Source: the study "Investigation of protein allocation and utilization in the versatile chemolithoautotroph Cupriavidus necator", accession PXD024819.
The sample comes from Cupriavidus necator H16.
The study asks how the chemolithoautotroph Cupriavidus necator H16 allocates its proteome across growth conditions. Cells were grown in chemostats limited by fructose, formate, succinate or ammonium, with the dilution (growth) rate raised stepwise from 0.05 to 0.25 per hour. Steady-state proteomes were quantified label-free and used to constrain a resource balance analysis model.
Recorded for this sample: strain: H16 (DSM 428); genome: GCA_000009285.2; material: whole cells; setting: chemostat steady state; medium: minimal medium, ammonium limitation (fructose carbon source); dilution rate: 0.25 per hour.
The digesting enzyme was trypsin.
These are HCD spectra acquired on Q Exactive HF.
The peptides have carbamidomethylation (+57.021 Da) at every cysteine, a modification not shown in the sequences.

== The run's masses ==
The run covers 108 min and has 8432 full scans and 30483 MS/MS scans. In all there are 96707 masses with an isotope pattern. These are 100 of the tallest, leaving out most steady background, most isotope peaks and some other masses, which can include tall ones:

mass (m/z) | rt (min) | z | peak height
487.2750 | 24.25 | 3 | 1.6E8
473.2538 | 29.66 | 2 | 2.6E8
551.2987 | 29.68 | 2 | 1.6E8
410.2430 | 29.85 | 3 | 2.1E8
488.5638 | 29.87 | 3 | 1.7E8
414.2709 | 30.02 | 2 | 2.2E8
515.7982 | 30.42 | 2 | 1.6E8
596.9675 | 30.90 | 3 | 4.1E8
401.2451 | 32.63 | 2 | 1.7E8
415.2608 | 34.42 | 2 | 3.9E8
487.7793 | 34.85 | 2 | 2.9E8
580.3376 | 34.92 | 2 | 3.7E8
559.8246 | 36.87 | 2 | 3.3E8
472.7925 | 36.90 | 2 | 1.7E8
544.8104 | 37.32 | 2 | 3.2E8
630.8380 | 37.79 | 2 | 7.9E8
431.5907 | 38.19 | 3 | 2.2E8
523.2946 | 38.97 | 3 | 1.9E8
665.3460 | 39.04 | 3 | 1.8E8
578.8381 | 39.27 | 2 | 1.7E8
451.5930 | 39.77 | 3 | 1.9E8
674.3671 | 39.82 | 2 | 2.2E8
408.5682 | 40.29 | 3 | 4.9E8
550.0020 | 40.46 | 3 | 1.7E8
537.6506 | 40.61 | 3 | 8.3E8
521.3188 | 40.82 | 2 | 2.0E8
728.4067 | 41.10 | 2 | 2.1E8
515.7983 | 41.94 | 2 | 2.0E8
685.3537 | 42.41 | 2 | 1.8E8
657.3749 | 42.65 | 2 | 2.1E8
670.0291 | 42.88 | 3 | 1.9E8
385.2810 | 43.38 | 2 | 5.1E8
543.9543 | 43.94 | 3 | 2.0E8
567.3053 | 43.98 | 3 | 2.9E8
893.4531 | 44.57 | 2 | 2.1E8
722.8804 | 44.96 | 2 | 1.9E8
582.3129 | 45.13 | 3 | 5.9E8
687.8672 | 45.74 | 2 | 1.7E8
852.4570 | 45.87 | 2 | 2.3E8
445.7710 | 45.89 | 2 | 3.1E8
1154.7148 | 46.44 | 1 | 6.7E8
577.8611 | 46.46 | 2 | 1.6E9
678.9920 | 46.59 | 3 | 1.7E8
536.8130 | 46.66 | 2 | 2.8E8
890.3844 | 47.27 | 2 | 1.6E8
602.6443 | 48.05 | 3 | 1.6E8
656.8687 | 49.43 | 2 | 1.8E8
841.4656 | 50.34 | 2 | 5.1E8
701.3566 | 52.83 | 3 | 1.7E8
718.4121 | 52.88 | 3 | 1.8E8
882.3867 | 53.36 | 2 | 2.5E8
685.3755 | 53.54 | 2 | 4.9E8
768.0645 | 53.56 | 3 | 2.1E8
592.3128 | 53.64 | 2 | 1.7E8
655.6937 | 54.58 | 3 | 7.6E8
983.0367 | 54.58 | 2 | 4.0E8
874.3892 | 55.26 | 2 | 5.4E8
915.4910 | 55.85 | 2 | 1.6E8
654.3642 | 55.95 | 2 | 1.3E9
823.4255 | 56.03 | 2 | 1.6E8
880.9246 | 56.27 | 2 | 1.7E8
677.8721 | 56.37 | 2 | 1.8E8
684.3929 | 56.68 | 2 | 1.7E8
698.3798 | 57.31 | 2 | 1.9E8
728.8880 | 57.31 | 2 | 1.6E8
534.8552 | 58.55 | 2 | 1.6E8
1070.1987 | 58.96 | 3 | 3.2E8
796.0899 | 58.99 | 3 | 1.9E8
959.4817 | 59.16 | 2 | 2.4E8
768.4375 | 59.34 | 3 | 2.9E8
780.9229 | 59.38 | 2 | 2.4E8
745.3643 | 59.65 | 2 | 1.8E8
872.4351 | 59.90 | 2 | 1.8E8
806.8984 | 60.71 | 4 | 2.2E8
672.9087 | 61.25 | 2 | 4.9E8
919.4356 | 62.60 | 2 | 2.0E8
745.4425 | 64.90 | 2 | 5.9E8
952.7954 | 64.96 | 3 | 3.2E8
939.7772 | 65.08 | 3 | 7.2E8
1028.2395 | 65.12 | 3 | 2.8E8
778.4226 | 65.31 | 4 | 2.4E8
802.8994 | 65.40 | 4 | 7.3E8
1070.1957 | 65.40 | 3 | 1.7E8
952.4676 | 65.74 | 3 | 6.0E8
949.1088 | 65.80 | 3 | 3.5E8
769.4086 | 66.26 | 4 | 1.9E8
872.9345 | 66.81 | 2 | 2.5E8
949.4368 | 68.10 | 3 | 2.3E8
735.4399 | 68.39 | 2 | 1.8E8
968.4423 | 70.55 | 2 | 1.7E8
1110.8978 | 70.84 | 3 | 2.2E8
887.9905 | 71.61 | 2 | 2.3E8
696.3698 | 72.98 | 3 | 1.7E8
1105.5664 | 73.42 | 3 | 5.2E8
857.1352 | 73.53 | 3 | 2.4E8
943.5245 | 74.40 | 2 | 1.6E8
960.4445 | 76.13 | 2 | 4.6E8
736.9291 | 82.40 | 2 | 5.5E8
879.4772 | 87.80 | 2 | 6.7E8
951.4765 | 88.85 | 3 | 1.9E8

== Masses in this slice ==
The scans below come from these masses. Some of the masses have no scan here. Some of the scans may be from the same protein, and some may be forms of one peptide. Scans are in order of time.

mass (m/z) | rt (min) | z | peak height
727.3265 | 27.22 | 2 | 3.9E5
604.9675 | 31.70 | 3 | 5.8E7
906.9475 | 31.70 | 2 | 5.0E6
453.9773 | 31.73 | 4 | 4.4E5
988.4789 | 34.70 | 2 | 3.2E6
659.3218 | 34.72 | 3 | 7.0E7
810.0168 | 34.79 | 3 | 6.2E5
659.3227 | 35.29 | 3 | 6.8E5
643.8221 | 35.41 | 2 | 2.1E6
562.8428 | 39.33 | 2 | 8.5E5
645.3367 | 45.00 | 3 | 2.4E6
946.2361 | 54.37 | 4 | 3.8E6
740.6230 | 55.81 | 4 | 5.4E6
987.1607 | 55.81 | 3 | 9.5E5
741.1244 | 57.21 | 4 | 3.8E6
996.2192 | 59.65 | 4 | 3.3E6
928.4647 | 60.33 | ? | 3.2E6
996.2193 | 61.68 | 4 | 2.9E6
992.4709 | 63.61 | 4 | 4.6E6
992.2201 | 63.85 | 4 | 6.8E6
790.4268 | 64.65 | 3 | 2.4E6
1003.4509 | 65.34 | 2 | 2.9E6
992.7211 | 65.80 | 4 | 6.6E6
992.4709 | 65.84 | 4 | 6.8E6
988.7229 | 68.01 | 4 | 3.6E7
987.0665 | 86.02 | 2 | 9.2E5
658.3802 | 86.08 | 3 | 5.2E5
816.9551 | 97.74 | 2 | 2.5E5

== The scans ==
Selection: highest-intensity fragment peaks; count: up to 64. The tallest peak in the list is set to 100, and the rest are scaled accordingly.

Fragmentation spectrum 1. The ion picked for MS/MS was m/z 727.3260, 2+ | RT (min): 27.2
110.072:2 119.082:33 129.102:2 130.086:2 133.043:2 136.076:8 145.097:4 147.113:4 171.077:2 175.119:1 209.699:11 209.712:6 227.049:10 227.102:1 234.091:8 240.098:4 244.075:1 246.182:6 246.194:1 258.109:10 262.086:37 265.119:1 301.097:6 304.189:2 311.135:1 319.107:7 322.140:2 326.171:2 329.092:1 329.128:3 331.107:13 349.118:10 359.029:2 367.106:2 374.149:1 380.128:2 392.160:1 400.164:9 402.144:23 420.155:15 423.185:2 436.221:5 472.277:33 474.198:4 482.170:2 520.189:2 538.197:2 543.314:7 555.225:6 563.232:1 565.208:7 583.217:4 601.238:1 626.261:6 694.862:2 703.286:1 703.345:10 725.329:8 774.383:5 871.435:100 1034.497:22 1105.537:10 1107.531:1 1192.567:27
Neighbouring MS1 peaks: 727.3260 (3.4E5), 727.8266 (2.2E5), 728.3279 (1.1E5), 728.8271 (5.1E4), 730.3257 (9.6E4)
Fragment assignments: 147.113 = y1, 246.182 = y2, 472.277 = y4, 543.314 = y5, 703.345 = y6, 774.383 = y7, 871.435 = y8, 436.221 = y8²⁺, 1034.497 = y9, 1105.537 = y10, 1192.567 = y11, 262.086 = b2, 349.118 = b3, 420.155 = b4, 583.217 = b5, 129.102 = y1-H2O, 130.086 = y1-NH3, 244.075 = b2-H2O, 331.107 = b3-H2O, 402.144 = b4-H2O, 565.208 = b5-H2O, 234.091 = a2, 392.160 = a4, 555.225 = a5, 227.102 = internal-PE, 301.097 = internal-CSA-H2O, 319.107 = internal-CSA, 322.140 = internal-SAY, 326.171 = internal-PEV, 329.128 = internal-PAC, 400.164 = internal-PACA, 482.170 = internal-CSAY, 626.261 = internal-PACAPE, 133.043 = C(cam) immonium, 136.076 = Y immonium
Match: TCSAYPACAPEVK
Assignment confidence: confident

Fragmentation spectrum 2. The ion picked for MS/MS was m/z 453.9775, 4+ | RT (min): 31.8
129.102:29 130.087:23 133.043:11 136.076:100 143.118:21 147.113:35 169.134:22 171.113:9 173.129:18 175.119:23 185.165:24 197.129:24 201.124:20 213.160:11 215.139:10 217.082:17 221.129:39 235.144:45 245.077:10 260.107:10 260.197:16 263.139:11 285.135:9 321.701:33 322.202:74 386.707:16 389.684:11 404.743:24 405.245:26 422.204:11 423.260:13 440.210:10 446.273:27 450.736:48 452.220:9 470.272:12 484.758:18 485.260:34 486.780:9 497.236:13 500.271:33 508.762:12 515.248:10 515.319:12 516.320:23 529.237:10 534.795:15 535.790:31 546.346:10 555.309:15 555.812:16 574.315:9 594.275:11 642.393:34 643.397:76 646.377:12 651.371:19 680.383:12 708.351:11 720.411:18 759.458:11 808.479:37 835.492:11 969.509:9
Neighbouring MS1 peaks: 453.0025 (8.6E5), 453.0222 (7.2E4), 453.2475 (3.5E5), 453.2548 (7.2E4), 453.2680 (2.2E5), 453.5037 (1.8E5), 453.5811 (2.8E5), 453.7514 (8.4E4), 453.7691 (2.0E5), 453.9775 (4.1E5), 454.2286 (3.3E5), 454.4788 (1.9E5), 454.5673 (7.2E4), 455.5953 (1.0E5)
Fragment assignments: 175.119 = y1, 386.707 = y7²⁺, 450.736 = y8²⁺, 500.271 = y9²⁺, 535.790 = y10²⁺, 136.076 = Y immonium
Match: YSIESYAVQARPEGSR
Assignment confidence: probable

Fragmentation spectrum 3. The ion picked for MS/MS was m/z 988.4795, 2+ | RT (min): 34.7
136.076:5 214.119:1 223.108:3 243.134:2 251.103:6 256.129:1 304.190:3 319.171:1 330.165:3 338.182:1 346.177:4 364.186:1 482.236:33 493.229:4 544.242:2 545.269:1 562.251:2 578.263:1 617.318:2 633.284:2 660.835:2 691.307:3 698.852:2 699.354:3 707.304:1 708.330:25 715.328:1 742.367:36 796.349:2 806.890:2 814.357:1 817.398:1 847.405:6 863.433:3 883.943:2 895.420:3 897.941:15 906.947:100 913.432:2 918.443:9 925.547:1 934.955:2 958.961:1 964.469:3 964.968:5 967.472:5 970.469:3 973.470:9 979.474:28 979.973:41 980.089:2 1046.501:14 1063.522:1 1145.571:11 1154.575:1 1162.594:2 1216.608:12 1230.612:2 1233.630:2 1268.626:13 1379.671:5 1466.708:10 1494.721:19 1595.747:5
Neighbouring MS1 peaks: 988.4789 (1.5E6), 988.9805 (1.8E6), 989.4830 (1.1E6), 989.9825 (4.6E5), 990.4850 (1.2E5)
Fragment assignments: 338.182 = y2, 482.236 = y4, 708.330 = y6, 1063.522 = y9, 1162.594 = y10, 1233.630 = y11, 617.318 = y11²⁺, 698.852 = y12²⁺, 742.367 = y13²⁺, 806.890 = y14²⁺, 863.433 = y15²⁺, 906.947 = y16²⁺, 251.103 = b2, 364.186 = b3, 493.229 = b4, 814.357 = b7, 913.432 = b8, 1268.626 = b11, 1494.721 = b13, 897.941 = b16²⁺, 691.307 = y6-NH3, 847.405 = y7-NH3, 918.443 = y8-NH3, 1046.501 = y9-NH3, 1145.571 = y10-NH3, 1216.608 = y11-NH3, 1379.671 = y12-NH3, 1466.708 = y13-NH3, 1595.747 = y14-NH3, 346.177 = b3-H2O, 562.251 = b5-H2O, 796.349 = b7-H2O, 895.420 = b8-H2O, 223.108 = a2, 979.474 = precursor-H2O²⁺, 979.973 = precursor-NH3²⁺, 243.134 = internal-IE, 330.165 = internal-SIE, 136.076 = Y immonium, 699.354 = y12²⁺ M+1
Match: YSIESYAVQARPEGSRY
Assignment confidence: confident

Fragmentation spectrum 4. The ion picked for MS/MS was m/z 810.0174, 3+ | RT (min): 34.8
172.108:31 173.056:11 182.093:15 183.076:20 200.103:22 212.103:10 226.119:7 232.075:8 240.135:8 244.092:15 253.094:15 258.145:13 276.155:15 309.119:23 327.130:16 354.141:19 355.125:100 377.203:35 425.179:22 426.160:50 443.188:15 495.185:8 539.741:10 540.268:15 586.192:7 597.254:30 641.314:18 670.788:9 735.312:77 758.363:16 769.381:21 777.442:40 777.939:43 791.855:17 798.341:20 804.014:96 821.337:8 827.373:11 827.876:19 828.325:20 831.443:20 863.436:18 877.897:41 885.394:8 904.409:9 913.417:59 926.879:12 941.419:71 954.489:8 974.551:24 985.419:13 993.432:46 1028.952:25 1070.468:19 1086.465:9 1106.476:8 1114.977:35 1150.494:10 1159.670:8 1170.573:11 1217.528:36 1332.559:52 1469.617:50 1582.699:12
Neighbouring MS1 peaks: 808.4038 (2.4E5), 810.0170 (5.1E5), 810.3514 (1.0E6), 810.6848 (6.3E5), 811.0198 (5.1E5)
Fragment assignments: 276.155 = y2, 377.203 = y3, 540.268 = y4, 641.314 = y5, 941.419 = y8, 1070.468 = y9, 1217.528 = y10, 1332.559 = y11, 1469.617 = y12, 735.312 = y12²⁺, 1582.699 = y13, 791.855 = y13²⁺, 827.373 = y14²⁺, 877.897 = y15²⁺, 913.417 = y16²⁺, 993.432 = y17²⁺, 1028.952 = y18²⁺, 1086.465 = y19²⁺, 1114.977 = y20²⁺, 1150.494 = y21²⁺, 200.103 = b2, 443.188 = b5, 258.145 = y2-H2O, 904.409 = y16-H2O²⁺, 182.093 = b2-H2O, 183.076 = b2-NH3, 354.141 = b4-H2O, 355.125 = b4-NH3, 425.179 = b5-H2O, 426.160 = b5-NH3, 586.192 = b6-NH3, 828.325 = b9-H2O, 539.741 = b11-H2O²⁺, 597.254 = b12-H2O²⁺, 670.788 = b13-H2O²⁺, 821.337 = b16-H2O²⁺, 172.108 = a2, 804.014 = precursor-H2O³⁺, 173.056 = internal-GD, 232.075 = internal-AC, 244.092 = internal-DQ, 253.094 = internal-HD, 827.876 = y14²⁺ M+1
Match: QAGDACATAIHDFEGDQTYTEK
Assignment confidence: confident

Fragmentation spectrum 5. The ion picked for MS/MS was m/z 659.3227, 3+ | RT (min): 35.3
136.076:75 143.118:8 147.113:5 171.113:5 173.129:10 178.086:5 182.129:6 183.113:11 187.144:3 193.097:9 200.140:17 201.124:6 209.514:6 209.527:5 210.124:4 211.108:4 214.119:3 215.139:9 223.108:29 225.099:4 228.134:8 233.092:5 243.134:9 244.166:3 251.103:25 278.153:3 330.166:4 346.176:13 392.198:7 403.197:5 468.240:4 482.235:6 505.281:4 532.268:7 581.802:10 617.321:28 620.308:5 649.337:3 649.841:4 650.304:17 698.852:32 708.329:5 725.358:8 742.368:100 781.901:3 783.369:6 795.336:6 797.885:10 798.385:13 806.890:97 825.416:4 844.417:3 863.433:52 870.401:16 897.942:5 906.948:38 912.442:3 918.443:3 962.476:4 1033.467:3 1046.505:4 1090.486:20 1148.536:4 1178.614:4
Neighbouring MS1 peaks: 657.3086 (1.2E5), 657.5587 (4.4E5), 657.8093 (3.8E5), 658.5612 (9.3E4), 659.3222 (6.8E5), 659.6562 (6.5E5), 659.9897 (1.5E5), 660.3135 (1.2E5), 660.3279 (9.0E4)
The same neutral mass as scan 3, in a different charge state. The peaks in common include that scan's y4, y6, y11²⁺, y12²⁺, y13²⁺, y14²⁺, y15²⁺ and y16²⁺.
Fragment assignments: 482.235 = y4, 708.329 = y6, 468.240 = y8²⁺, 532.268 = y9²⁺, 581.802 = y10²⁺, 617.321 = y11²⁺, 698.852 = y12²⁺, 742.368 = y13²⁺, 806.890 = y14²⁺, 863.433 = y15²⁺, 906.948 = y16²⁺, 251.103 = b2, 897.942 = b16²⁺, 918.443 = y8-NH3, 1046.505 = y9-NH3, 797.885 = y14-H2O²⁺, 233.092 = b2-H2O, 346.176 = b3-H2O, 223.108 = a2, 143.118 = internal-AV-CO, 171.113 = internal-AV, 173.129 = internal-SI-CO, 183.113 = internal-SI-H2O, 200.140 = internal-VQ-CO, 201.124 = internal-SI, 215.139 = internal-IE-CO, 228.134 = internal-VQ, 243.134 = internal-IE, 330.166 = internal-SIE, 136.076 = Y immonium, 798.385 = y14-H2O²⁺ M+1
Match: YSIESYAVQARPEGSRY
Assignment confidence: confident

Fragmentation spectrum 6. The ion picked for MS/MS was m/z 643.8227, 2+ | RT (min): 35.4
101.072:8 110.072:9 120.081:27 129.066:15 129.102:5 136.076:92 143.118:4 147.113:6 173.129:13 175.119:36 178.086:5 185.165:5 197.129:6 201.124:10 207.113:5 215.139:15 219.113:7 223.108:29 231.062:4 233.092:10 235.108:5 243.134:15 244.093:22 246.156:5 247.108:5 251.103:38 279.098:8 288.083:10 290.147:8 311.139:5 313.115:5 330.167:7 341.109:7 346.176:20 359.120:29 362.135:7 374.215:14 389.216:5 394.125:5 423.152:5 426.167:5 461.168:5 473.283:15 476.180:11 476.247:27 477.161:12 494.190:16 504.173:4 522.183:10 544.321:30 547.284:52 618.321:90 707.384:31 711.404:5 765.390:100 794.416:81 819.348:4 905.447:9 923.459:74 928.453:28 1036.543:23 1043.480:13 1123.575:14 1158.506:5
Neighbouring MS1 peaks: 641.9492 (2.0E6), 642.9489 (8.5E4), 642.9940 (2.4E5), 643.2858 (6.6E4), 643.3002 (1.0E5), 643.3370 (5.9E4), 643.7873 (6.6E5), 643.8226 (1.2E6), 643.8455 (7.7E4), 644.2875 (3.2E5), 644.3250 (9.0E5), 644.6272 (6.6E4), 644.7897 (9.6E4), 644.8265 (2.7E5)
Relative to scan 3, this peptide measures about 689.31 Da lighter. Recurring here: that scan's b2. Moved by the same mass: that scan's y9 to 374.215 (y3 here), y10 to 473.283 (y4 here), y11 to 544.321 (y5 here).
Fragment assignments: 175.119 = y1, 246.156 = y2, 374.215 = y3, 473.283 = y4, 544.321 = y5, 707.384 = y6, 794.416 = y7, 923.459 = y8, 1036.543 = y9, 1123.575 = y10, 251.103 = b2, 905.447 = y8-H2O, 233.092 = b2-H2O, 346.176 = b3-H2O, 223.108 = a2, 173.129 = internal-SI-CO, 201.124 = internal-SI, 207.113 = internal-YA-CO, 215.139 = internal-IE-CO, 235.108 = internal-YA, 243.134 = internal-IE, 330.167 = internal-SIE, 101.072 = Q immonium, 136.076 = Y immonium
Match: YSIESYAVQAR
Assignment confidence: confident

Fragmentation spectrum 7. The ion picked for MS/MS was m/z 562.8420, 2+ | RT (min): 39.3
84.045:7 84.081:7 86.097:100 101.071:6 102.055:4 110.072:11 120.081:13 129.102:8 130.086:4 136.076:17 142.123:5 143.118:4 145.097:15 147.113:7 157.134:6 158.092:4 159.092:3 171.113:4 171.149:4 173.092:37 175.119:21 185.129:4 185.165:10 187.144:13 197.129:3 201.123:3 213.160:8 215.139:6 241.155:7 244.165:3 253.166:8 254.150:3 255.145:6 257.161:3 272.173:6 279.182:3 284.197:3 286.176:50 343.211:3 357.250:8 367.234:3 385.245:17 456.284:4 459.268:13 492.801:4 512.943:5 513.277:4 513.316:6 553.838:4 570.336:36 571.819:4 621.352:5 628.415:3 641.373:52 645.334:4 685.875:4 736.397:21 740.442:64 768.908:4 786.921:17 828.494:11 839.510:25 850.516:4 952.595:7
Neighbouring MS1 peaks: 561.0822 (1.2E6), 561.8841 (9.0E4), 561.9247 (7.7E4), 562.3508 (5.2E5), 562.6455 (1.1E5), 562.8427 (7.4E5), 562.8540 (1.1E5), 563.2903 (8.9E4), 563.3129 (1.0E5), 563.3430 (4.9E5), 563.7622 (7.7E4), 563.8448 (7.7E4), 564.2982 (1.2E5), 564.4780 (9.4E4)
Fragment assignments: 175.119 = y1, 272.173 = y2, 343.211 = y3, 513.316 = y5, 570.336 = y6, 641.373 = y7, 740.442 = y8, 839.510 = y9, 952.595 = y10, 173.092 = b2, 286.176 = b3, 385.245 = b4, 158.092 = y1-NH3, 255.145 = y2-NH3, 367.234 = b4-H2O, 145.097 = a2, 357.250 = a4, 553.838 = precursor-H2O²⁺, 143.118 = internal-VA-CO, 157.134 = internal-AL-CO, 171.113 = internal-VA, 185.129 = internal-AL, 185.165 = internal-LV-CO, 213.160 = internal-LV, 284.197 = internal-ALV, 86.097 = L/I immonium
Match: TALVVAGGLAPR
Assignment confidence: confident

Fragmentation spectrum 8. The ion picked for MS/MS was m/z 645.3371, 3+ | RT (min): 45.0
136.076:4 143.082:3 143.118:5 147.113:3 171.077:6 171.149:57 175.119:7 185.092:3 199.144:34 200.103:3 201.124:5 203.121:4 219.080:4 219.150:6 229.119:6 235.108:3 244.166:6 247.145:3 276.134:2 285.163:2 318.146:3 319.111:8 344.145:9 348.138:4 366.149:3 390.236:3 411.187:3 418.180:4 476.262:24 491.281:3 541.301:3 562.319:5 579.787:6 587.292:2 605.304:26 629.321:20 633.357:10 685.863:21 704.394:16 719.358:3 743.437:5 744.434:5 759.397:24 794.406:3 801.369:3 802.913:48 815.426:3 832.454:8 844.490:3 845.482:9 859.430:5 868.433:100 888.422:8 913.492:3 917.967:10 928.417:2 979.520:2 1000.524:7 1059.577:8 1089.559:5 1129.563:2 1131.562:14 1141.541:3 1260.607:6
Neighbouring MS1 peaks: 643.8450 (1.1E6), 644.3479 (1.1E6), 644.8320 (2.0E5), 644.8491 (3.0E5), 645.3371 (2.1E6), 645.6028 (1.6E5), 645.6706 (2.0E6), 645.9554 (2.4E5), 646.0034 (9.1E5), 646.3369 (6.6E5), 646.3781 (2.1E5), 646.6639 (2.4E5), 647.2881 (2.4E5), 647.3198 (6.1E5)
Fragment assignments: 175.119 = y1, 476.262 = y4, 605.304 = y5, 888.422 = y8, 579.787 = y10²⁺, 629.321 = y11²⁺, 685.863 = y12²⁺, 759.397 = y13²⁺, 802.913 = y14²⁺, 868.433 = y15²⁺, 917.967 = y16²⁺, 199.144 = b2, 587.292 = y5-H2O, 1141.541 = y10-NH3, 794.406 = y14-NH3²⁺, 859.430 = y15-H2O²⁺, 171.149 = a2, 219.080 = internal-MS, 235.108 = internal-SF, 318.146 = internal-VMS, 348.138 = internal-MSF-H2O, 366.149 = internal-MSF
Match: VVMSFIVNRPADEPGFR
Assignment confidence: confident

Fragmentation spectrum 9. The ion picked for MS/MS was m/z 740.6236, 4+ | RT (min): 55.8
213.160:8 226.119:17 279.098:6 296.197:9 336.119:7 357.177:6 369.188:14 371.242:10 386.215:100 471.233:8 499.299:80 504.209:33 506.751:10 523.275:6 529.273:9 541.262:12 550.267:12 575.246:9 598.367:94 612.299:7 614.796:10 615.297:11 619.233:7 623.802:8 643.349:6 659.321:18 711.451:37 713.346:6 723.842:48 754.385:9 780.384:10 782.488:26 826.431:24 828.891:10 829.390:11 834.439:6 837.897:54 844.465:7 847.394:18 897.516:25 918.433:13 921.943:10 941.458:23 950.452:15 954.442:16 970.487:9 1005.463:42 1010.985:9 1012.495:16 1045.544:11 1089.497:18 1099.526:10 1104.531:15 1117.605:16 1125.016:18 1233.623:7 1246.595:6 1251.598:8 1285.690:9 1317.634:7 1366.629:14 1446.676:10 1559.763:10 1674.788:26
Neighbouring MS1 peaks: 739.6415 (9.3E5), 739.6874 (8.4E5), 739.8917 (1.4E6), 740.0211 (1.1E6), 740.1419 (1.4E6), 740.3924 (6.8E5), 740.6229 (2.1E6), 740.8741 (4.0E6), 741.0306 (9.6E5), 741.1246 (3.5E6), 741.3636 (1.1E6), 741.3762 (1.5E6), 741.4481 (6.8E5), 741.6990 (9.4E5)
Fragment assignments: 386.215 = y4, 499.299 = y5, 598.367 = y6, 711.451 = y7, 782.488 = y8, 897.516 = y9, 1117.605 = y11, 1285.690 = y13, 643.349 = y13²⁺, 612.299 = b5, 713.346 = b6, 357.177 = b6²⁺, 826.431 = b7, 941.458 = b8, 471.233 = b8²⁺, 1012.495 = b9, 506.751 = b9²⁺, 1099.526 = b10, 550.267 = b10²⁺, 1246.595 = b11, 623.802 = b11²⁺, 1317.634 = b12, 659.321 = b12²⁺, 1446.676 = b13, 723.842 = b13²⁺, 1559.763 = b14, 780.384 = b14²⁺, 1674.788 = b15, 837.897 = b15²⁺, 921.943 = b17²⁺, 950.452 = b18²⁺, 1089.497 = b20²⁺, 1125.016 = b21²⁺, 369.188 = y4-NH3, 541.262 = b10-H2O²⁺, 614.796 = b11-H2O²⁺, 828.891 = b15-H2O²⁺, 829.390 = b15-NH3²⁺, 213.160 = internal-LV, 226.119 = internal-PAG, 279.098 = internal-YD, 336.119 = internal-GYD, 504.209 = internal-PAGYD, 575.246 = internal-PAGYDA, 615.297 = b11-H2O²⁺ M+1
Match: RGHNFTLN[Deamidated]ASFAEIDPAGYDALVIPGGR
Assignment confidence: confident

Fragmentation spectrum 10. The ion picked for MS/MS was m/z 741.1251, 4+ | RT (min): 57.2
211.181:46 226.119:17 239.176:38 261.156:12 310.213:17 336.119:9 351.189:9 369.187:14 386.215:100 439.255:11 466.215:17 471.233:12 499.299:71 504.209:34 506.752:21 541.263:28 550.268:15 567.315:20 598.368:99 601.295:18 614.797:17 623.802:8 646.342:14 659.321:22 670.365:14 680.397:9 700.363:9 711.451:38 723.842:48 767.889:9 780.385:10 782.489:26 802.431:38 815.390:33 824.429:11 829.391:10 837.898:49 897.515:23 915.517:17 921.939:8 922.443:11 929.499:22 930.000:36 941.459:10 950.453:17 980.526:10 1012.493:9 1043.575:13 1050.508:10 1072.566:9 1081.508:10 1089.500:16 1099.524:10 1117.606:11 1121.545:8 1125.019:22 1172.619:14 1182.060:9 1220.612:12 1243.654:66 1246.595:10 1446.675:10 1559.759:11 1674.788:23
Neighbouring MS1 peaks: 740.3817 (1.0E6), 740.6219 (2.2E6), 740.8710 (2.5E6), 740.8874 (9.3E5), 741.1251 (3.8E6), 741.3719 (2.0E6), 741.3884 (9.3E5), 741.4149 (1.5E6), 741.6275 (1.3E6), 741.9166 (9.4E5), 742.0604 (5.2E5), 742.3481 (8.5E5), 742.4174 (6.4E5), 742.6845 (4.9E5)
Fragment assignments: 386.215 = y4, 499.299 = y5, 598.368 = y6, 711.451 = y7, 782.489 = y8, 897.515 = y9, 1117.606 = y11, 351.189 = b3, 466.215 = b4, 941.459 = b8, 471.233 = b8²⁺, 1012.493 = b9, 506.752 = b9²⁺, 1099.524 = b10, 550.268 = b10²⁺, 1246.595 = b11, 623.802 = b11²⁺, 659.321 = b12²⁺, 1446.675 = b13, 723.842 = b13²⁺, 1559.759 = b14, 780.385 = b14²⁺, 1674.788 = b15, 837.898 = b15²⁺, 921.939 = b17²⁺, 950.453 = b18²⁺, 1089.500 = b20²⁺, 1125.019 = b21²⁺, 369.187 = y4-NH3, 1081.508 = b10-H2O, 541.263 = b10-H2O²⁺, 614.797 = b11-H2O²⁺, 829.391 = b15-NH3²⁺, 226.119 = internal-PAG, 310.213 = internal-VIP, 336.119 = internal-GYD, 504.209 = internal-PAGYD, 922.443 = b17²⁺ M+1
Match: RGHN[Deamidated]FTLNASFAEIDPAGYDALVIPGGR isolated at M+2
Assignment confidence: likely
Other contenders: RGHNFTLN[Deamidated]ASFAEIDPAGYDALVIPGGR isolated at M+2, unlikely

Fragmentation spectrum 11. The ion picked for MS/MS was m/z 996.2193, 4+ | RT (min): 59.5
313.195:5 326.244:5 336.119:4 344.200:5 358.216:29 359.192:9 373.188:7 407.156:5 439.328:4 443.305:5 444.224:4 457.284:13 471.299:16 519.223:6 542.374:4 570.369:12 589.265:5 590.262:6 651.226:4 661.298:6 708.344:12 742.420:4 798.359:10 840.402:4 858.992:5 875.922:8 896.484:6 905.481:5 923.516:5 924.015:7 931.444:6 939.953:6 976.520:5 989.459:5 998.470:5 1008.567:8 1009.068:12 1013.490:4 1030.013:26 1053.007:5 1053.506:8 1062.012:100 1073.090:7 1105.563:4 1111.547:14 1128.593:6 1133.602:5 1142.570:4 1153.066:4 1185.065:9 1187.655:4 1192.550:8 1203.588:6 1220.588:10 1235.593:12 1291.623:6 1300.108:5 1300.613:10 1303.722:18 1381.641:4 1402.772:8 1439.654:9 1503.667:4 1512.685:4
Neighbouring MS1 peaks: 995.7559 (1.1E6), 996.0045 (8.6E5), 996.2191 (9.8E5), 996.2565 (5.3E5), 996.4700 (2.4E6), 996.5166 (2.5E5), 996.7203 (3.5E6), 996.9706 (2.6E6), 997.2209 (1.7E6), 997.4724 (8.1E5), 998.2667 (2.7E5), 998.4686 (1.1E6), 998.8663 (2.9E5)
Fragment assignments: 359.192 = y3, 519.223 = y4, 590.262 = y5, 661.298 = y6, 798.359 = y7, 998.470 = y9, 1192.550 = y11, 1291.623 = y12, 840.402 = y15²⁺, 875.922 = y16²⁺, 939.953 = y17²⁺, 1013.490 = y18²⁺, 1062.012 = y19²⁺, 708.344 = y19³⁺, 1111.547 = y20²⁺, 1185.065 = y21²⁺, 1235.593 = y22²⁺, 1300.108 = y23²⁺, 1381.641 = y24²⁺, 1503.667 = y26²⁺, 358.216 = b3, 471.299 = b4, 570.369 = b5, 742.420 = b7, 905.481 = b8, 976.520 = b9, 1105.563 = b10, 1220.588 = b11, 1512.685 = b13, 931.444 = y17-NH3²⁺, 1030.013 = y19-CH4SO²⁺, 1053.007 = y19-H2O²⁺, 1053.506 = y19-NH3²⁺, 1153.066 = y21-CH4SO²⁺, 1203.588 = y22-CH4SO²⁺, 443.305 = a4, 542.374 = a5, 336.119 = internal-GDY, 344.200 = internal-MLV, 373.188 = internal-PFQ, 407.156 = internal-GDYA, 444.224 = internal-PFQA, 457.284 = internal-LMLV, 1300.613 = y23²⁺ M+1
Match: ILMLVGDYAEDYETM[Oxidation]VPFQALQM[Oxidation]VGHTVHAACPDK
Assignment confidence: confident

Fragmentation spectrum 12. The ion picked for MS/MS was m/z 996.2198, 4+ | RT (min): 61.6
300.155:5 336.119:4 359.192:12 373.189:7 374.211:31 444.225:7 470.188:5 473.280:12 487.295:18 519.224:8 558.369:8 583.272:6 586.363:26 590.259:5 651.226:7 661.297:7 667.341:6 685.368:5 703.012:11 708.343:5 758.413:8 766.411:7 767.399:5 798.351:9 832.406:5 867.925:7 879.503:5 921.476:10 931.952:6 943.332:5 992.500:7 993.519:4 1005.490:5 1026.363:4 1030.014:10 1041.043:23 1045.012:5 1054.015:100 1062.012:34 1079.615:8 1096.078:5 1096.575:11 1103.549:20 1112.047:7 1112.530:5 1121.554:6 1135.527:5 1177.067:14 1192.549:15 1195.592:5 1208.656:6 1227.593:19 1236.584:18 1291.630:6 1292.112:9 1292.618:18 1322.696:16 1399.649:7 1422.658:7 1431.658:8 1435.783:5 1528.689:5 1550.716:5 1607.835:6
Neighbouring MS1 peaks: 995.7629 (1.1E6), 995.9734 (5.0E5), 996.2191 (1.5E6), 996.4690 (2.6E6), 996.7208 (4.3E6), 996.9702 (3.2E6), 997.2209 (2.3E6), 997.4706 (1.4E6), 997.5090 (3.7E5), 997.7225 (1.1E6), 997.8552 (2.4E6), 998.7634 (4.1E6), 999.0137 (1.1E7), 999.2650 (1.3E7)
Same precursor as scan 11, but 2 min later. A modification may sit on another residue here, which would move the fragments between the two sites. Recurring here: scan 11's y3, y4, y5, y6, y7, y11 and y12.
Fragment assignments: 359.192 = y3, 519.224 = y4, 590.259 = y5, 661.297 = y6, 798.351 = y7, 1135.527 = y10, 1192.549 = y11, 1291.630 = y12, 1422.658 = y13, 1550.716 = y14, 832.406 = y15²⁺, 867.925 = y16²⁺, 931.952 = y17²⁺, 1005.490 = y18²⁺, 1054.015 = y19²⁺, 703.012 = y19³⁺, 1103.549 = y20²⁺, 1177.067 = y21²⁺, 1227.593 = y22²⁺, 1292.112 = y23²⁺, 374.211 = b3, 487.295 = b4, 586.363 = b5, 758.413 = b7, 921.476 = b8, 1121.554 = b10, 1236.584 = b11, 1399.649 = b12, 1528.689 = b13, 1045.012 = y19-H2O²⁺, 1195.592 = y22-CH4SO²⁺, 558.369 = a5, 336.119 = internal-GDY, 373.189 = internal-PFQ, 444.225 = internal-PFQA, 473.280 = internal-LM[Oxidation]LV, 685.368 = internal-PFQALQ, 1292.618 = y23²⁺ M+1
Match: ILM[Oxidation]LVGDYAEDYETM[Oxidation]VPFQALQMVGHTVHAACPDK
Assignment confidence: confident

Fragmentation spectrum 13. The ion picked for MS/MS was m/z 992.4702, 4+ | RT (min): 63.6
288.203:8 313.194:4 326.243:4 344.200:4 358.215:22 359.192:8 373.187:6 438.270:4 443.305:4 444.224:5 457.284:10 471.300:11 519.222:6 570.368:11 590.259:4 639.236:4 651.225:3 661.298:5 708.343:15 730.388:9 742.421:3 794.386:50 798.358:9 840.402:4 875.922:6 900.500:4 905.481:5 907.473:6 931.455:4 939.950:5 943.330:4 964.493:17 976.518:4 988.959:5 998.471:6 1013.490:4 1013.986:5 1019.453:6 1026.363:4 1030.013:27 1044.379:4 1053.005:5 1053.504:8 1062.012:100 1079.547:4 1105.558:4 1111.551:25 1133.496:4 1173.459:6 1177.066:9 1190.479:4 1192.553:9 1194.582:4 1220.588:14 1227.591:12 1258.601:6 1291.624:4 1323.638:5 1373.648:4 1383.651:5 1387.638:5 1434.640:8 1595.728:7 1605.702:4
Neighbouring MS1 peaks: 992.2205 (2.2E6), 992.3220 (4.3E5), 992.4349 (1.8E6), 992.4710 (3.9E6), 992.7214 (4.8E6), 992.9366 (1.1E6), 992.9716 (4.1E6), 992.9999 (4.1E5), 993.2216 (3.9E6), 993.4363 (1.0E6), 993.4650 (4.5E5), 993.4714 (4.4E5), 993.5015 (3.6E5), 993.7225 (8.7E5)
Fragment assignments: 359.192 = y3, 519.222 = y4, 590.259 = y5, 661.298 = y6, 798.358 = y7, 998.471 = y9, 1192.553 = y11, 1291.624 = y12, 840.402 = y15²⁺, 875.922 = y16²⁺, 939.950 = y17²⁺, 1013.490 = y18²⁺, 1062.012 = y19²⁺, 708.343 = y19³⁺, 1111.551 = y20²⁺, 1177.066 = y21²⁺, 1227.591 = y22²⁺, 1373.648 = y24²⁺, 358.215 = b3, 471.300 = b4, 570.368 = b5, 742.421 = b7, 905.481 = b8, 976.518 = b9, 1105.558 = b10, 1220.588 = b11, 1383.651 = b12, 1030.013 = y19-CH4SO²⁺, 1053.005 = y19-H2O²⁺, 1053.504 = y19-NH3²⁺, 1079.547 = y20-CH4SO²⁺, 1595.728 = b14-H2O, 443.305 = a4, 344.200 = internal-MLV, 373.187 = internal-PFQ, 444.224 = internal-PFQA, 457.284 = internal-LMLV, 1013.986 = y18²⁺ M+1
Match: ILMLVGDYAEDYETMVPFQALQM[Oxidation]VGHTVHAACPDK isolated at M+1
Assignment confidence: confident

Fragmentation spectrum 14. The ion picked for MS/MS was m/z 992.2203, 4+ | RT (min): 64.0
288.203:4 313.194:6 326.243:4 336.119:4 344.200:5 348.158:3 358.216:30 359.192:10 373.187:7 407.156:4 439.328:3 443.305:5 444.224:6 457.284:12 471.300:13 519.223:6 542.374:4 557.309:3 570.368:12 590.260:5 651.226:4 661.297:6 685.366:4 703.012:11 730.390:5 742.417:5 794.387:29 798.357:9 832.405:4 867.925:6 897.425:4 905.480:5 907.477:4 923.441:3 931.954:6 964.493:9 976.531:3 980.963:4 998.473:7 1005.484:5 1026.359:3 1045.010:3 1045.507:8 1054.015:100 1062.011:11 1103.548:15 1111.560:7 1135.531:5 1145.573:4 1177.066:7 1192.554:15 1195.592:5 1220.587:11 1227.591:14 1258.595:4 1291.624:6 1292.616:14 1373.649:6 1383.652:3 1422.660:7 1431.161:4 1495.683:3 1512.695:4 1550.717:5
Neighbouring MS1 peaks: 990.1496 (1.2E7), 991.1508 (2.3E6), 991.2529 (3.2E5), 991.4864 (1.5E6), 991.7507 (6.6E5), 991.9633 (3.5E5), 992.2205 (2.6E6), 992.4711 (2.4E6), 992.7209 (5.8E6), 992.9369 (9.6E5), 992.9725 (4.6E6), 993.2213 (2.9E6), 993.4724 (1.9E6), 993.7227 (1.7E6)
Relative to scan 11, this peptide measures about 16.00 Da lighter. Recurring here: scan 11's y3, y4, y5, y6, y7, y9, y11 and y12. Shifted by that mass, divided by the ion's charge: scan 11's y15²⁺ to 832.405, y16²⁺ to 867.925, y17²⁺ to 931.954, y18²⁺ to 1005.484, y19²⁺ to 1054.015.
Fragment assignments: 359.192 = y3, 519.223 = y4, 590.260 = y5, 661.297 = y6, 798.357 = y7, 897.425 = y8, 998.473 = y9, 1135.531 = y10, 1192.554 = y11, 1291.624 = y12, 1422.660 = y13, 1550.717 = y14, 832.405 = y15²⁺, 867.925 = y16²⁺, 931.954 = y17²⁺, 1005.484 = y18²⁺, 1054.015 = y19²⁺, 703.012 = y19³⁺, 1103.548 = y20²⁺, 1177.066 = y21²⁺, 1227.591 = y22²⁺, 1373.649 = y24²⁺, 1431.161 = y25²⁺, 1495.683 = y26²⁺, 358.216 = b3, 471.300 = b4, 570.368 = b5, 742.417 = b7, 905.480 = b8, 1220.587 = b11, 1383.652 = b12, 1512.695 = b13, 923.441 = y17-NH3²⁺, 1045.010 = y19-H2O²⁺, 1045.507 = y19-NH3²⁺, 1195.592 = y22-CH4SO²⁺, 443.305 = a4, 542.374 = a5, 336.119 = internal-GDY, 344.200 = internal-MLV, 348.158 = internal-TM[Oxidation]V, 373.187 = internal-PFQ, 407.156 = internal-GDYA, 444.224 = internal-PFQA, 457.284 = internal-LMLV, 557.309 = internal-PFQAL, 685.366 = internal-PFQALQ
Match: ILMLVGDYAEDYETM[Oxidation]VPFQALQMVGHTVHAACPDK
Assignment confidence: confident

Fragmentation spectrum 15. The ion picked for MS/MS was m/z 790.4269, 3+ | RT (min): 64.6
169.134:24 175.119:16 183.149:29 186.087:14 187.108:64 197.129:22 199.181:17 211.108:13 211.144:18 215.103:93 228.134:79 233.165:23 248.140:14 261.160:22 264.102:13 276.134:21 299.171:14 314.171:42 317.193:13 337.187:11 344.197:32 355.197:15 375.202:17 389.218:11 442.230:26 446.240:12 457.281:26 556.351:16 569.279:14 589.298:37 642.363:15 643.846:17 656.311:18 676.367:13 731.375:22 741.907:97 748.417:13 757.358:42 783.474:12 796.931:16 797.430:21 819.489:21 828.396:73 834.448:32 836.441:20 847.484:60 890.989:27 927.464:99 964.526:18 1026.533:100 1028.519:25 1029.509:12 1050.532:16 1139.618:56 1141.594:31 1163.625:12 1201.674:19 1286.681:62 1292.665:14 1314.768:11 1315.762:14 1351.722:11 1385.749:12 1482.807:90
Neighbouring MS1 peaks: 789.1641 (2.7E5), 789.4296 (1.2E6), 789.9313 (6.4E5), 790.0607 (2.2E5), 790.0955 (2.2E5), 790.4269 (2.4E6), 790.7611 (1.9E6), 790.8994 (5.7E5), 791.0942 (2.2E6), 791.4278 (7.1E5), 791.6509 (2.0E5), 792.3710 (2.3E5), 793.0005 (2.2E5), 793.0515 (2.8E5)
Fragment assignments: 175.119 = y1, 317.193 = y3, 569.279 = y5, 656.311 = y6, 757.358 = y7, 828.396 = y8, 927.464 = y9, 1026.533 = y10, 1139.618 = y11, 1286.681 = y12, 643.846 = y12²⁺, 1385.749 = y13, 1482.807 = y14, 741.907 = y14²⁺, 834.448 = y16²⁺, 890.989 = y17²⁺, 964.526 = y18²⁺, 215.103 = b2, 314.171 = b3, 442.230 = b4, 589.298 = b5, 796.931 = y15-H2O²⁺, 797.430 = y15-NH3²⁺, 187.108 = a2, 169.134 = internal-PV-CO, 186.087 = internal-GQ, 197.129 = internal-PV, 228.134 = internal-VQ, 233.165 = internal-FI-CO, 248.140 = internal-QF-CO, 261.160 = internal-FI, 276.134 = internal-QF, 299.171 = internal-IGQ, 344.197 = internal-PVF, 375.202 = internal-VQF, 389.218 = internal-QFI, 446.240 = internal-QFIG, 457.281 = internal-PVFI, 556.351 = internal-PVFIV
Match: DVVQFIGQPVFIVVATSHDAAR
Assignment confidence: confident

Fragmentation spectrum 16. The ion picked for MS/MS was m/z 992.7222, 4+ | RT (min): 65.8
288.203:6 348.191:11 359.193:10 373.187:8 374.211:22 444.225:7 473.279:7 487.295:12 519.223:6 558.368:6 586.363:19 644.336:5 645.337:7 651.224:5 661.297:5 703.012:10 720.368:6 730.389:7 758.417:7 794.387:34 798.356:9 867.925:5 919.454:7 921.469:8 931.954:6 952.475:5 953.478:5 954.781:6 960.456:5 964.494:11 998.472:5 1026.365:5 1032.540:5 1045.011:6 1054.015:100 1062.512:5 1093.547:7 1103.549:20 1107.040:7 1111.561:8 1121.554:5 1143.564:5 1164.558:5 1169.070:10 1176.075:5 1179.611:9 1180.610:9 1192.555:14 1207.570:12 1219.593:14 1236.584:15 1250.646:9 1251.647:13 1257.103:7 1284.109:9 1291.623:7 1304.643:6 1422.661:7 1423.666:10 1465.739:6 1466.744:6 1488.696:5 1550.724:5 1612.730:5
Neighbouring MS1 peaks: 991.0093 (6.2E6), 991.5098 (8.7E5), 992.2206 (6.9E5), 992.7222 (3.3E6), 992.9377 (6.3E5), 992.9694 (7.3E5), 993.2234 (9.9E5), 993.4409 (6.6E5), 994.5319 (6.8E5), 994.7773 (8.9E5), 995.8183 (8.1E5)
Fragment assignments: 359.193 = y3, 519.223 = y4, 661.297 = y6, 798.356 = y7, 998.472 = y9, 1192.555 = y11, 1291.623 = y12, 1422.661 = y13, 1550.724 = y14, 867.925 = y16²⁺, 931.954 = y17²⁺, 1054.015 = y19²⁺, 703.012 = y19³⁺, 1103.549 = y20²⁺, 1169.070 = y21²⁺, 1219.593 = y22²⁺, 1284.109 = y23²⁺, 374.211 = b3, 487.295 = b4, 586.363 = b5, 758.417 = b7, 921.469 = b8, 1121.554 = b10, 1236.584 = b11, 1045.011 = y19-H2O²⁺, 558.368 = a5, 373.187 = internal-PFQ, 444.225 = internal-PFQA, 473.279 = internal-LM[Oxidation]LV, 1423.666 = y13 M+1
Match: ILM[Oxidation]LVGDYAEDYETMVPFQALQMVGHTVHAACPDK isolated at M+2
Assignment confidence: confident

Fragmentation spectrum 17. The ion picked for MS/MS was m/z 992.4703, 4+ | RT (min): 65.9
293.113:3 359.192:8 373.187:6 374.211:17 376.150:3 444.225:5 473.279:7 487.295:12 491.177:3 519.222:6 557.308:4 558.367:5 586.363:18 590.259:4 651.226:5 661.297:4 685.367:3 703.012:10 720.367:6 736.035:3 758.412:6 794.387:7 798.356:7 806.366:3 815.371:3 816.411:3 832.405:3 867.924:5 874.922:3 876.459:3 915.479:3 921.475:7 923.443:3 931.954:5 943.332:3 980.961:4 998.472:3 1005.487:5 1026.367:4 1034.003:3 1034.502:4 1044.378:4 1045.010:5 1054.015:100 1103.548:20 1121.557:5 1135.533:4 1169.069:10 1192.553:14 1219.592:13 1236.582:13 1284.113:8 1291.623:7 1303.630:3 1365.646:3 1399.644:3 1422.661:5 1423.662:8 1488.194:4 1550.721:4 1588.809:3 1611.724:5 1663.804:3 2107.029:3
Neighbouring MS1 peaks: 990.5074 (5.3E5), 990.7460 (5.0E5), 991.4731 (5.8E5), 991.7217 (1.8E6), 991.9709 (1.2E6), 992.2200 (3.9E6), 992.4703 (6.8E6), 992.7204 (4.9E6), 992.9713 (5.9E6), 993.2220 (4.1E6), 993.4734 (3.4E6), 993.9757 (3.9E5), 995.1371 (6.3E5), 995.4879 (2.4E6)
Fragment assignments: 359.192 = y3, 519.222 = y4, 590.259 = y5, 661.297 = y6, 798.356 = y7, 998.472 = y9, 1135.533 = y10, 1192.553 = y11, 1291.623 = y12, 1422.661 = y13, 1550.721 = y14, 1663.804 = y15, 832.405 = y15²⁺, 867.924 = y16²⁺, 931.954 = y17²⁺, 1005.487 = y18²⁺, 2107.029 = y19, 1054.015 = y19²⁺, 703.012 = y19³⁺, 1103.548 = y20²⁺, 736.035 = y20³⁺, 1169.069 = y21²⁺, 1219.592 = y22²⁺, 1284.113 = y23²⁺, 1365.646 = y24²⁺, 374.211 = b3, 487.295 = b4, 586.363 = b5, 758.412 = b7, 921.475 = b8, 1121.557 = b10, 1236.582 = b11, 1399.644 = b12, 923.443 = y17-NH3²⁺, 1045.010 = y19-H2O²⁺, 1611.724 = b14-H2O, 558.367 = a5, 293.113 = internal-YE, 373.187 = internal-PFQ, 444.225 = internal-PFQA, 473.279 = internal-LM[Oxidation]LV, 557.308 = internal-PFQAL, 685.367 = internal-PFQALQ, 1423.662 = y13 M+1
Match: ILM[Oxidation]LVGDYAEDYETMVPFQALQMVGHTVHAACPDK isolated at M+1
Assignment confidence: confident

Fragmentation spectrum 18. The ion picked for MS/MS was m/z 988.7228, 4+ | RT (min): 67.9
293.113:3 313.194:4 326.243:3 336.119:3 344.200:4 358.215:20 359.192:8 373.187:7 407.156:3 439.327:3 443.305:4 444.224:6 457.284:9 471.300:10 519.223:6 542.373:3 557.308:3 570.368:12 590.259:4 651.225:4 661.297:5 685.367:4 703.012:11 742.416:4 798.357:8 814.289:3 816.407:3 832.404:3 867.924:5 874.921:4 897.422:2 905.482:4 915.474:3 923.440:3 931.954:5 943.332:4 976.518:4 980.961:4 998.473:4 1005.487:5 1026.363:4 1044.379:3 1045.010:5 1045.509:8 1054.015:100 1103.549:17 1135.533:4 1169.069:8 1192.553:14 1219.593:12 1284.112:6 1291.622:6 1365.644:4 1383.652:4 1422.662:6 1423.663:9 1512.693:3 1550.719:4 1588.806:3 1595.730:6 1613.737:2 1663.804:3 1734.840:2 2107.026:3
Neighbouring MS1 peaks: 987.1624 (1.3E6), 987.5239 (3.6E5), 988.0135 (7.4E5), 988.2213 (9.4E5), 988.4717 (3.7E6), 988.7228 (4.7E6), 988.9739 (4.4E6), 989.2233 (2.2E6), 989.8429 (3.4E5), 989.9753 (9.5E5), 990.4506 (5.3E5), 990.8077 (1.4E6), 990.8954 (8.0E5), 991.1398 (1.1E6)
Fragment assignments: 359.192 = y3, 519.223 = y4, 590.259 = y5, 661.297 = y6, 798.357 = y7, 897.422 = y8, 998.473 = y9, 1135.533 = y10, 1192.553 = y11, 1291.622 = y12, 1422.662 = y13, 1550.719 = y14, 1663.804 = y15, 832.404 = y15²⁺, 1734.840 = y16, 867.924 = y16²⁺, 931.954 = y17²⁺, 1005.487 = y18²⁺, 2107.026 = y19, 1054.015 = y19²⁺, 703.012 = y19³⁺, 1103.549 = y20²⁺, 1169.069 = y21²⁺, 1219.593 = y22²⁺, 1284.112 = y23²⁺, 1365.644 = y24²⁺, 358.215 = b3, 471.300 = b4, 570.368 = b5, 742.416 = b7, 905.482 = b8, 976.518 = b9, 1383.652 = b12, 1512.693 = b13, 1613.737 = b14, 923.440 = y17-NH3²⁺, 1045.010 = y19-H2O²⁺, 1045.509 = y19-NH3²⁺, 1595.730 = b14-H2O, 443.305 = a4, 542.373 = a5, 293.113 = internal-YE, 336.119 = internal-GDY, 344.200 = internal-MLV, 373.187 = internal-PFQ, 407.156 = internal-GDYA, 444.224 = internal-PFQA, 457.284 = internal-LMLV, 557.308 = internal-PFQAL, 685.367 = internal-PFQALQ, 1423.663 = y13 M+1
Match: ILMLVGDYAEDYETMVPFQALQMVGHTVHAACPDK isolated at M+2
Assignment confidence: confident

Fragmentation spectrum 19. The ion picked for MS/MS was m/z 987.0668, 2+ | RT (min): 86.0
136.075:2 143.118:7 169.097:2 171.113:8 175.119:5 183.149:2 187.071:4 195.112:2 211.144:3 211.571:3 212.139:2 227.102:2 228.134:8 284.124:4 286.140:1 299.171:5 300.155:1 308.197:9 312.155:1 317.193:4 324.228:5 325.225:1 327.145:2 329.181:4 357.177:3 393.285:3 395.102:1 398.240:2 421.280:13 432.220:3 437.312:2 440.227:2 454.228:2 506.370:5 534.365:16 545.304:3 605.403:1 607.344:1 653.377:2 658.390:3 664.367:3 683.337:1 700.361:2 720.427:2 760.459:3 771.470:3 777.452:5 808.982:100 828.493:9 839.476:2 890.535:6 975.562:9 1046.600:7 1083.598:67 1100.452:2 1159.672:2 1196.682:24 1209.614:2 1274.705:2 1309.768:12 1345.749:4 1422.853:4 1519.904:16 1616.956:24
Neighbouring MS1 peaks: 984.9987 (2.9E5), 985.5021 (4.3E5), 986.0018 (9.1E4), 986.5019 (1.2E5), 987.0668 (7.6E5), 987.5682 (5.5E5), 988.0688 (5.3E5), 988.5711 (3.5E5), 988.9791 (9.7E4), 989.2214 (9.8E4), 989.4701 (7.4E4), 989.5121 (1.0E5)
Fragment assignments: 175.119 = y1, 653.377 = y5, 839.476 = y7, 1083.598 = y9, 1196.682 = y10, 1309.768 = y11, 1422.853 = y12, 1519.904 = y13, 760.459 = y13²⁺, 1616.956 = y14, 808.982 = y14²⁺, 171.113 = b2, 228.134 = b3, 357.177 = b4, 454.228 = b5, 664.367 = b7, 777.452 = b8, 890.535 = b9, 143.118 = a2, 329.181 = a4, 183.149 = internal-PL-CO, 187.071 = internal-GE, 195.112 = internal-PP, 211.144 = internal-PL, 227.102 = internal-EP, 284.124 = internal-GEP, 286.140 = internal-VGE, 308.197 = internal-PPL, 324.228 = internal-PLL, 421.280 = internal-PPLL, 437.312 = internal-PLLL, 534.365 = internal-PPLLL
Match: AVGEPPLLLPFSVFFAIR
Assignment confidence: confident

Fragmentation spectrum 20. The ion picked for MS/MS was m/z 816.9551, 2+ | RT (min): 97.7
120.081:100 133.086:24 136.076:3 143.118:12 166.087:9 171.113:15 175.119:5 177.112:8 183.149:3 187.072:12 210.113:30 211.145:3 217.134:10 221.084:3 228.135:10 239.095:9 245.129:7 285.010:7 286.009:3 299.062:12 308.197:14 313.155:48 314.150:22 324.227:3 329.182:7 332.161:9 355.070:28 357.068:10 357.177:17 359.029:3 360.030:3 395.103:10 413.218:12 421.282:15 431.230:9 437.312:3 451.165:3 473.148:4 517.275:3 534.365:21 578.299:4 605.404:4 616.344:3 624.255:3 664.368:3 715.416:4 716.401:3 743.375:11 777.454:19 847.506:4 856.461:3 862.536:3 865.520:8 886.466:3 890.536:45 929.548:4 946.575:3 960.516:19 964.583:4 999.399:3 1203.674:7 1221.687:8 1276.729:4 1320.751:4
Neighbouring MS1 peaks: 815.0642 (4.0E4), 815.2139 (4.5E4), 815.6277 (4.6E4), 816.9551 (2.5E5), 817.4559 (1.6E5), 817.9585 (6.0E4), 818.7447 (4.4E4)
Compared with scan 19, this peptide measures about 340.22 Da lighter. The peaks in common include that scan's b2, b3, b4, b7, b8 and b9. Shifted by that mass: that scan's y5 to 313.155 (y2 here), y9 to 743.375 (y6 here), y10 to 856.461 (y7 here), y14 to 1276.729 (y11 here).
Fragment assignments: 166.087 = y1, 313.155 = y2, 743.375 = y6, 856.461 = y7, 1276.729 = y11, 171.113 = b2, 228.135 = b3, 357.177 = b4, 664.368 = b7, 777.454 = b8, 890.536 = b9, 1221.687 = b12, 1320.751 = b13, 1203.674 = b12-H2O, 143.118 = a2, 329.182 = a4, 862.536 = a9, 183.149 = internal-PL-CO, 187.072 = internal-GE, 211.145 = internal-PL, 217.134 = internal-PF-CO, 245.129 = internal-PF, 308.197 = internal-PPL, 314.150 = internal-PFS-H2O, 324.227 = internal-PLL, 332.161 = internal-PFS, 421.282 = internal-PPLL, 431.230 = internal-PFSV, 437.312 = internal-PLLL, 534.365 = internal-PPLLL, 578.299 = internal-PFSVF, 120.081 = F immonium
Match: AVGEPPLLLPFSVFF
Assignment confidence: confident

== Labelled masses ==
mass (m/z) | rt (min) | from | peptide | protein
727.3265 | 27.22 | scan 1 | TCSAYPACAPEVK | thiJ
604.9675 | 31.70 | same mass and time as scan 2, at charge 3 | YSIESYAVQARPEGSR | cbbS
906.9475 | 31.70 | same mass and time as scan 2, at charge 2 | YSIESYAVQARPEGSR | cbbS
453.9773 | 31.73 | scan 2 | YSIESYAVQARPEGSR | cbbS
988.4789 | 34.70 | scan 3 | YSIESYAVQARPEGSRY | cbbS
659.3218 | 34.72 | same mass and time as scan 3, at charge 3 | YSIESYAVQARPEGSRY | cbbS
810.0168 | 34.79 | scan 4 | QAGDACATAIHDFEGDQTYTEK | thiJ
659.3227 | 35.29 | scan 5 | YSIESYAVQARPEGSRY | cbbS
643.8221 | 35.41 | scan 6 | YSIESYAVQAR | cbbS
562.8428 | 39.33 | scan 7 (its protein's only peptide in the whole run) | TALVVAGGLAPR | ATPase involved in DNA replication initiation (Q0K767) (rests on one peptide)
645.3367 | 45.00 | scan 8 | VVMSFIVNRPADEPGFR | cbbS
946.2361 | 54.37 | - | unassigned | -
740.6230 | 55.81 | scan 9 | RGHNFTLN[Deamidated]ASFAEIDPAGYDALVIPGGR | thiJ
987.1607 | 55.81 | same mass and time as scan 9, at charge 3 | RGHNFTLN[Deamidated]ASFAEIDPAGYDALVIPGGR | thiJ
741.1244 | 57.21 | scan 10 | RGHN[Deamidated]FTLNASFAEIDPAGYDALVIPGGR isolated at M+2 (uncertain) | thiJ
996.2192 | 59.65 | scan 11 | ILMLVGDYAEDYETM[Oxidation]VPFQALQM[Oxidation]VGHTVHAACPDK | thiJ
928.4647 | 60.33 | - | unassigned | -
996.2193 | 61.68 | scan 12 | ILM[Oxidation]LVGDYAEDYETM[Oxidation]VPFQALQMVGHTVHAACPDK | thiJ
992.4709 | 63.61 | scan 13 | ILMLVGDYAEDYETMVPFQALQM[Oxidation]VGHTVHAACPDK isolated at M+1 | thiJ
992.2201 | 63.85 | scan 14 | ILMLVGDYAEDYETM[Oxidation]VPFQALQMVGHTVHAACPDK | thiJ
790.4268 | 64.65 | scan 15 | DVVQFIGQPVFIVVATSHDAAR | xdhB1
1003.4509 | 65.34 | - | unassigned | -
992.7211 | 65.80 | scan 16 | ILM[Oxidation]LVGDYAEDYETMVPFQALQMVGHTVHAACPDK isolated at M+2 | thiJ
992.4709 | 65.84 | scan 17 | ILM[Oxidation]LVGDYAEDYETMVPFQALQMVGHTVHAACPDK isolated at M+1 | thiJ
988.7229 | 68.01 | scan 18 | ILMLVGDYAEDYETMVPFQALQMVGHTVHAACPDK isolated at M+2 | thiJ
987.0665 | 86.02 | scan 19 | AVGEPPLLLPFSVFFAIR | xdhB1
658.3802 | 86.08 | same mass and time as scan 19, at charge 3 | AVGEPPLLLPFSVFFAIR | xdhB1
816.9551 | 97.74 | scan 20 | AVGEPPLLLPFSVFF | xdhB1

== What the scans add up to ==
- Scans 1, 4, 9, 10, 11, 12, 13, 14, 16, 17 and 18: 4 peptides of DJ-1/PfpI family protein (thiJ, Q0KEM7). These scans cover residues 5-89 and 134-146 of its 192 residues.
- Scans 2, 3, 5, 6 and 8: 4 peptides of Ribulose bisphosphate carboxylase small subunit, plasmid (cbbS, Q59102). These scans cover residues 94-110 and 123-139 of its 139 residues.
- Scans 15, 19 and 20: 3 peptides of Xanthine dehydrogenase, subunit B (xdhB1, Q0KCW3). These scans cover residues 106-127 and 726-743 of its 822 residues.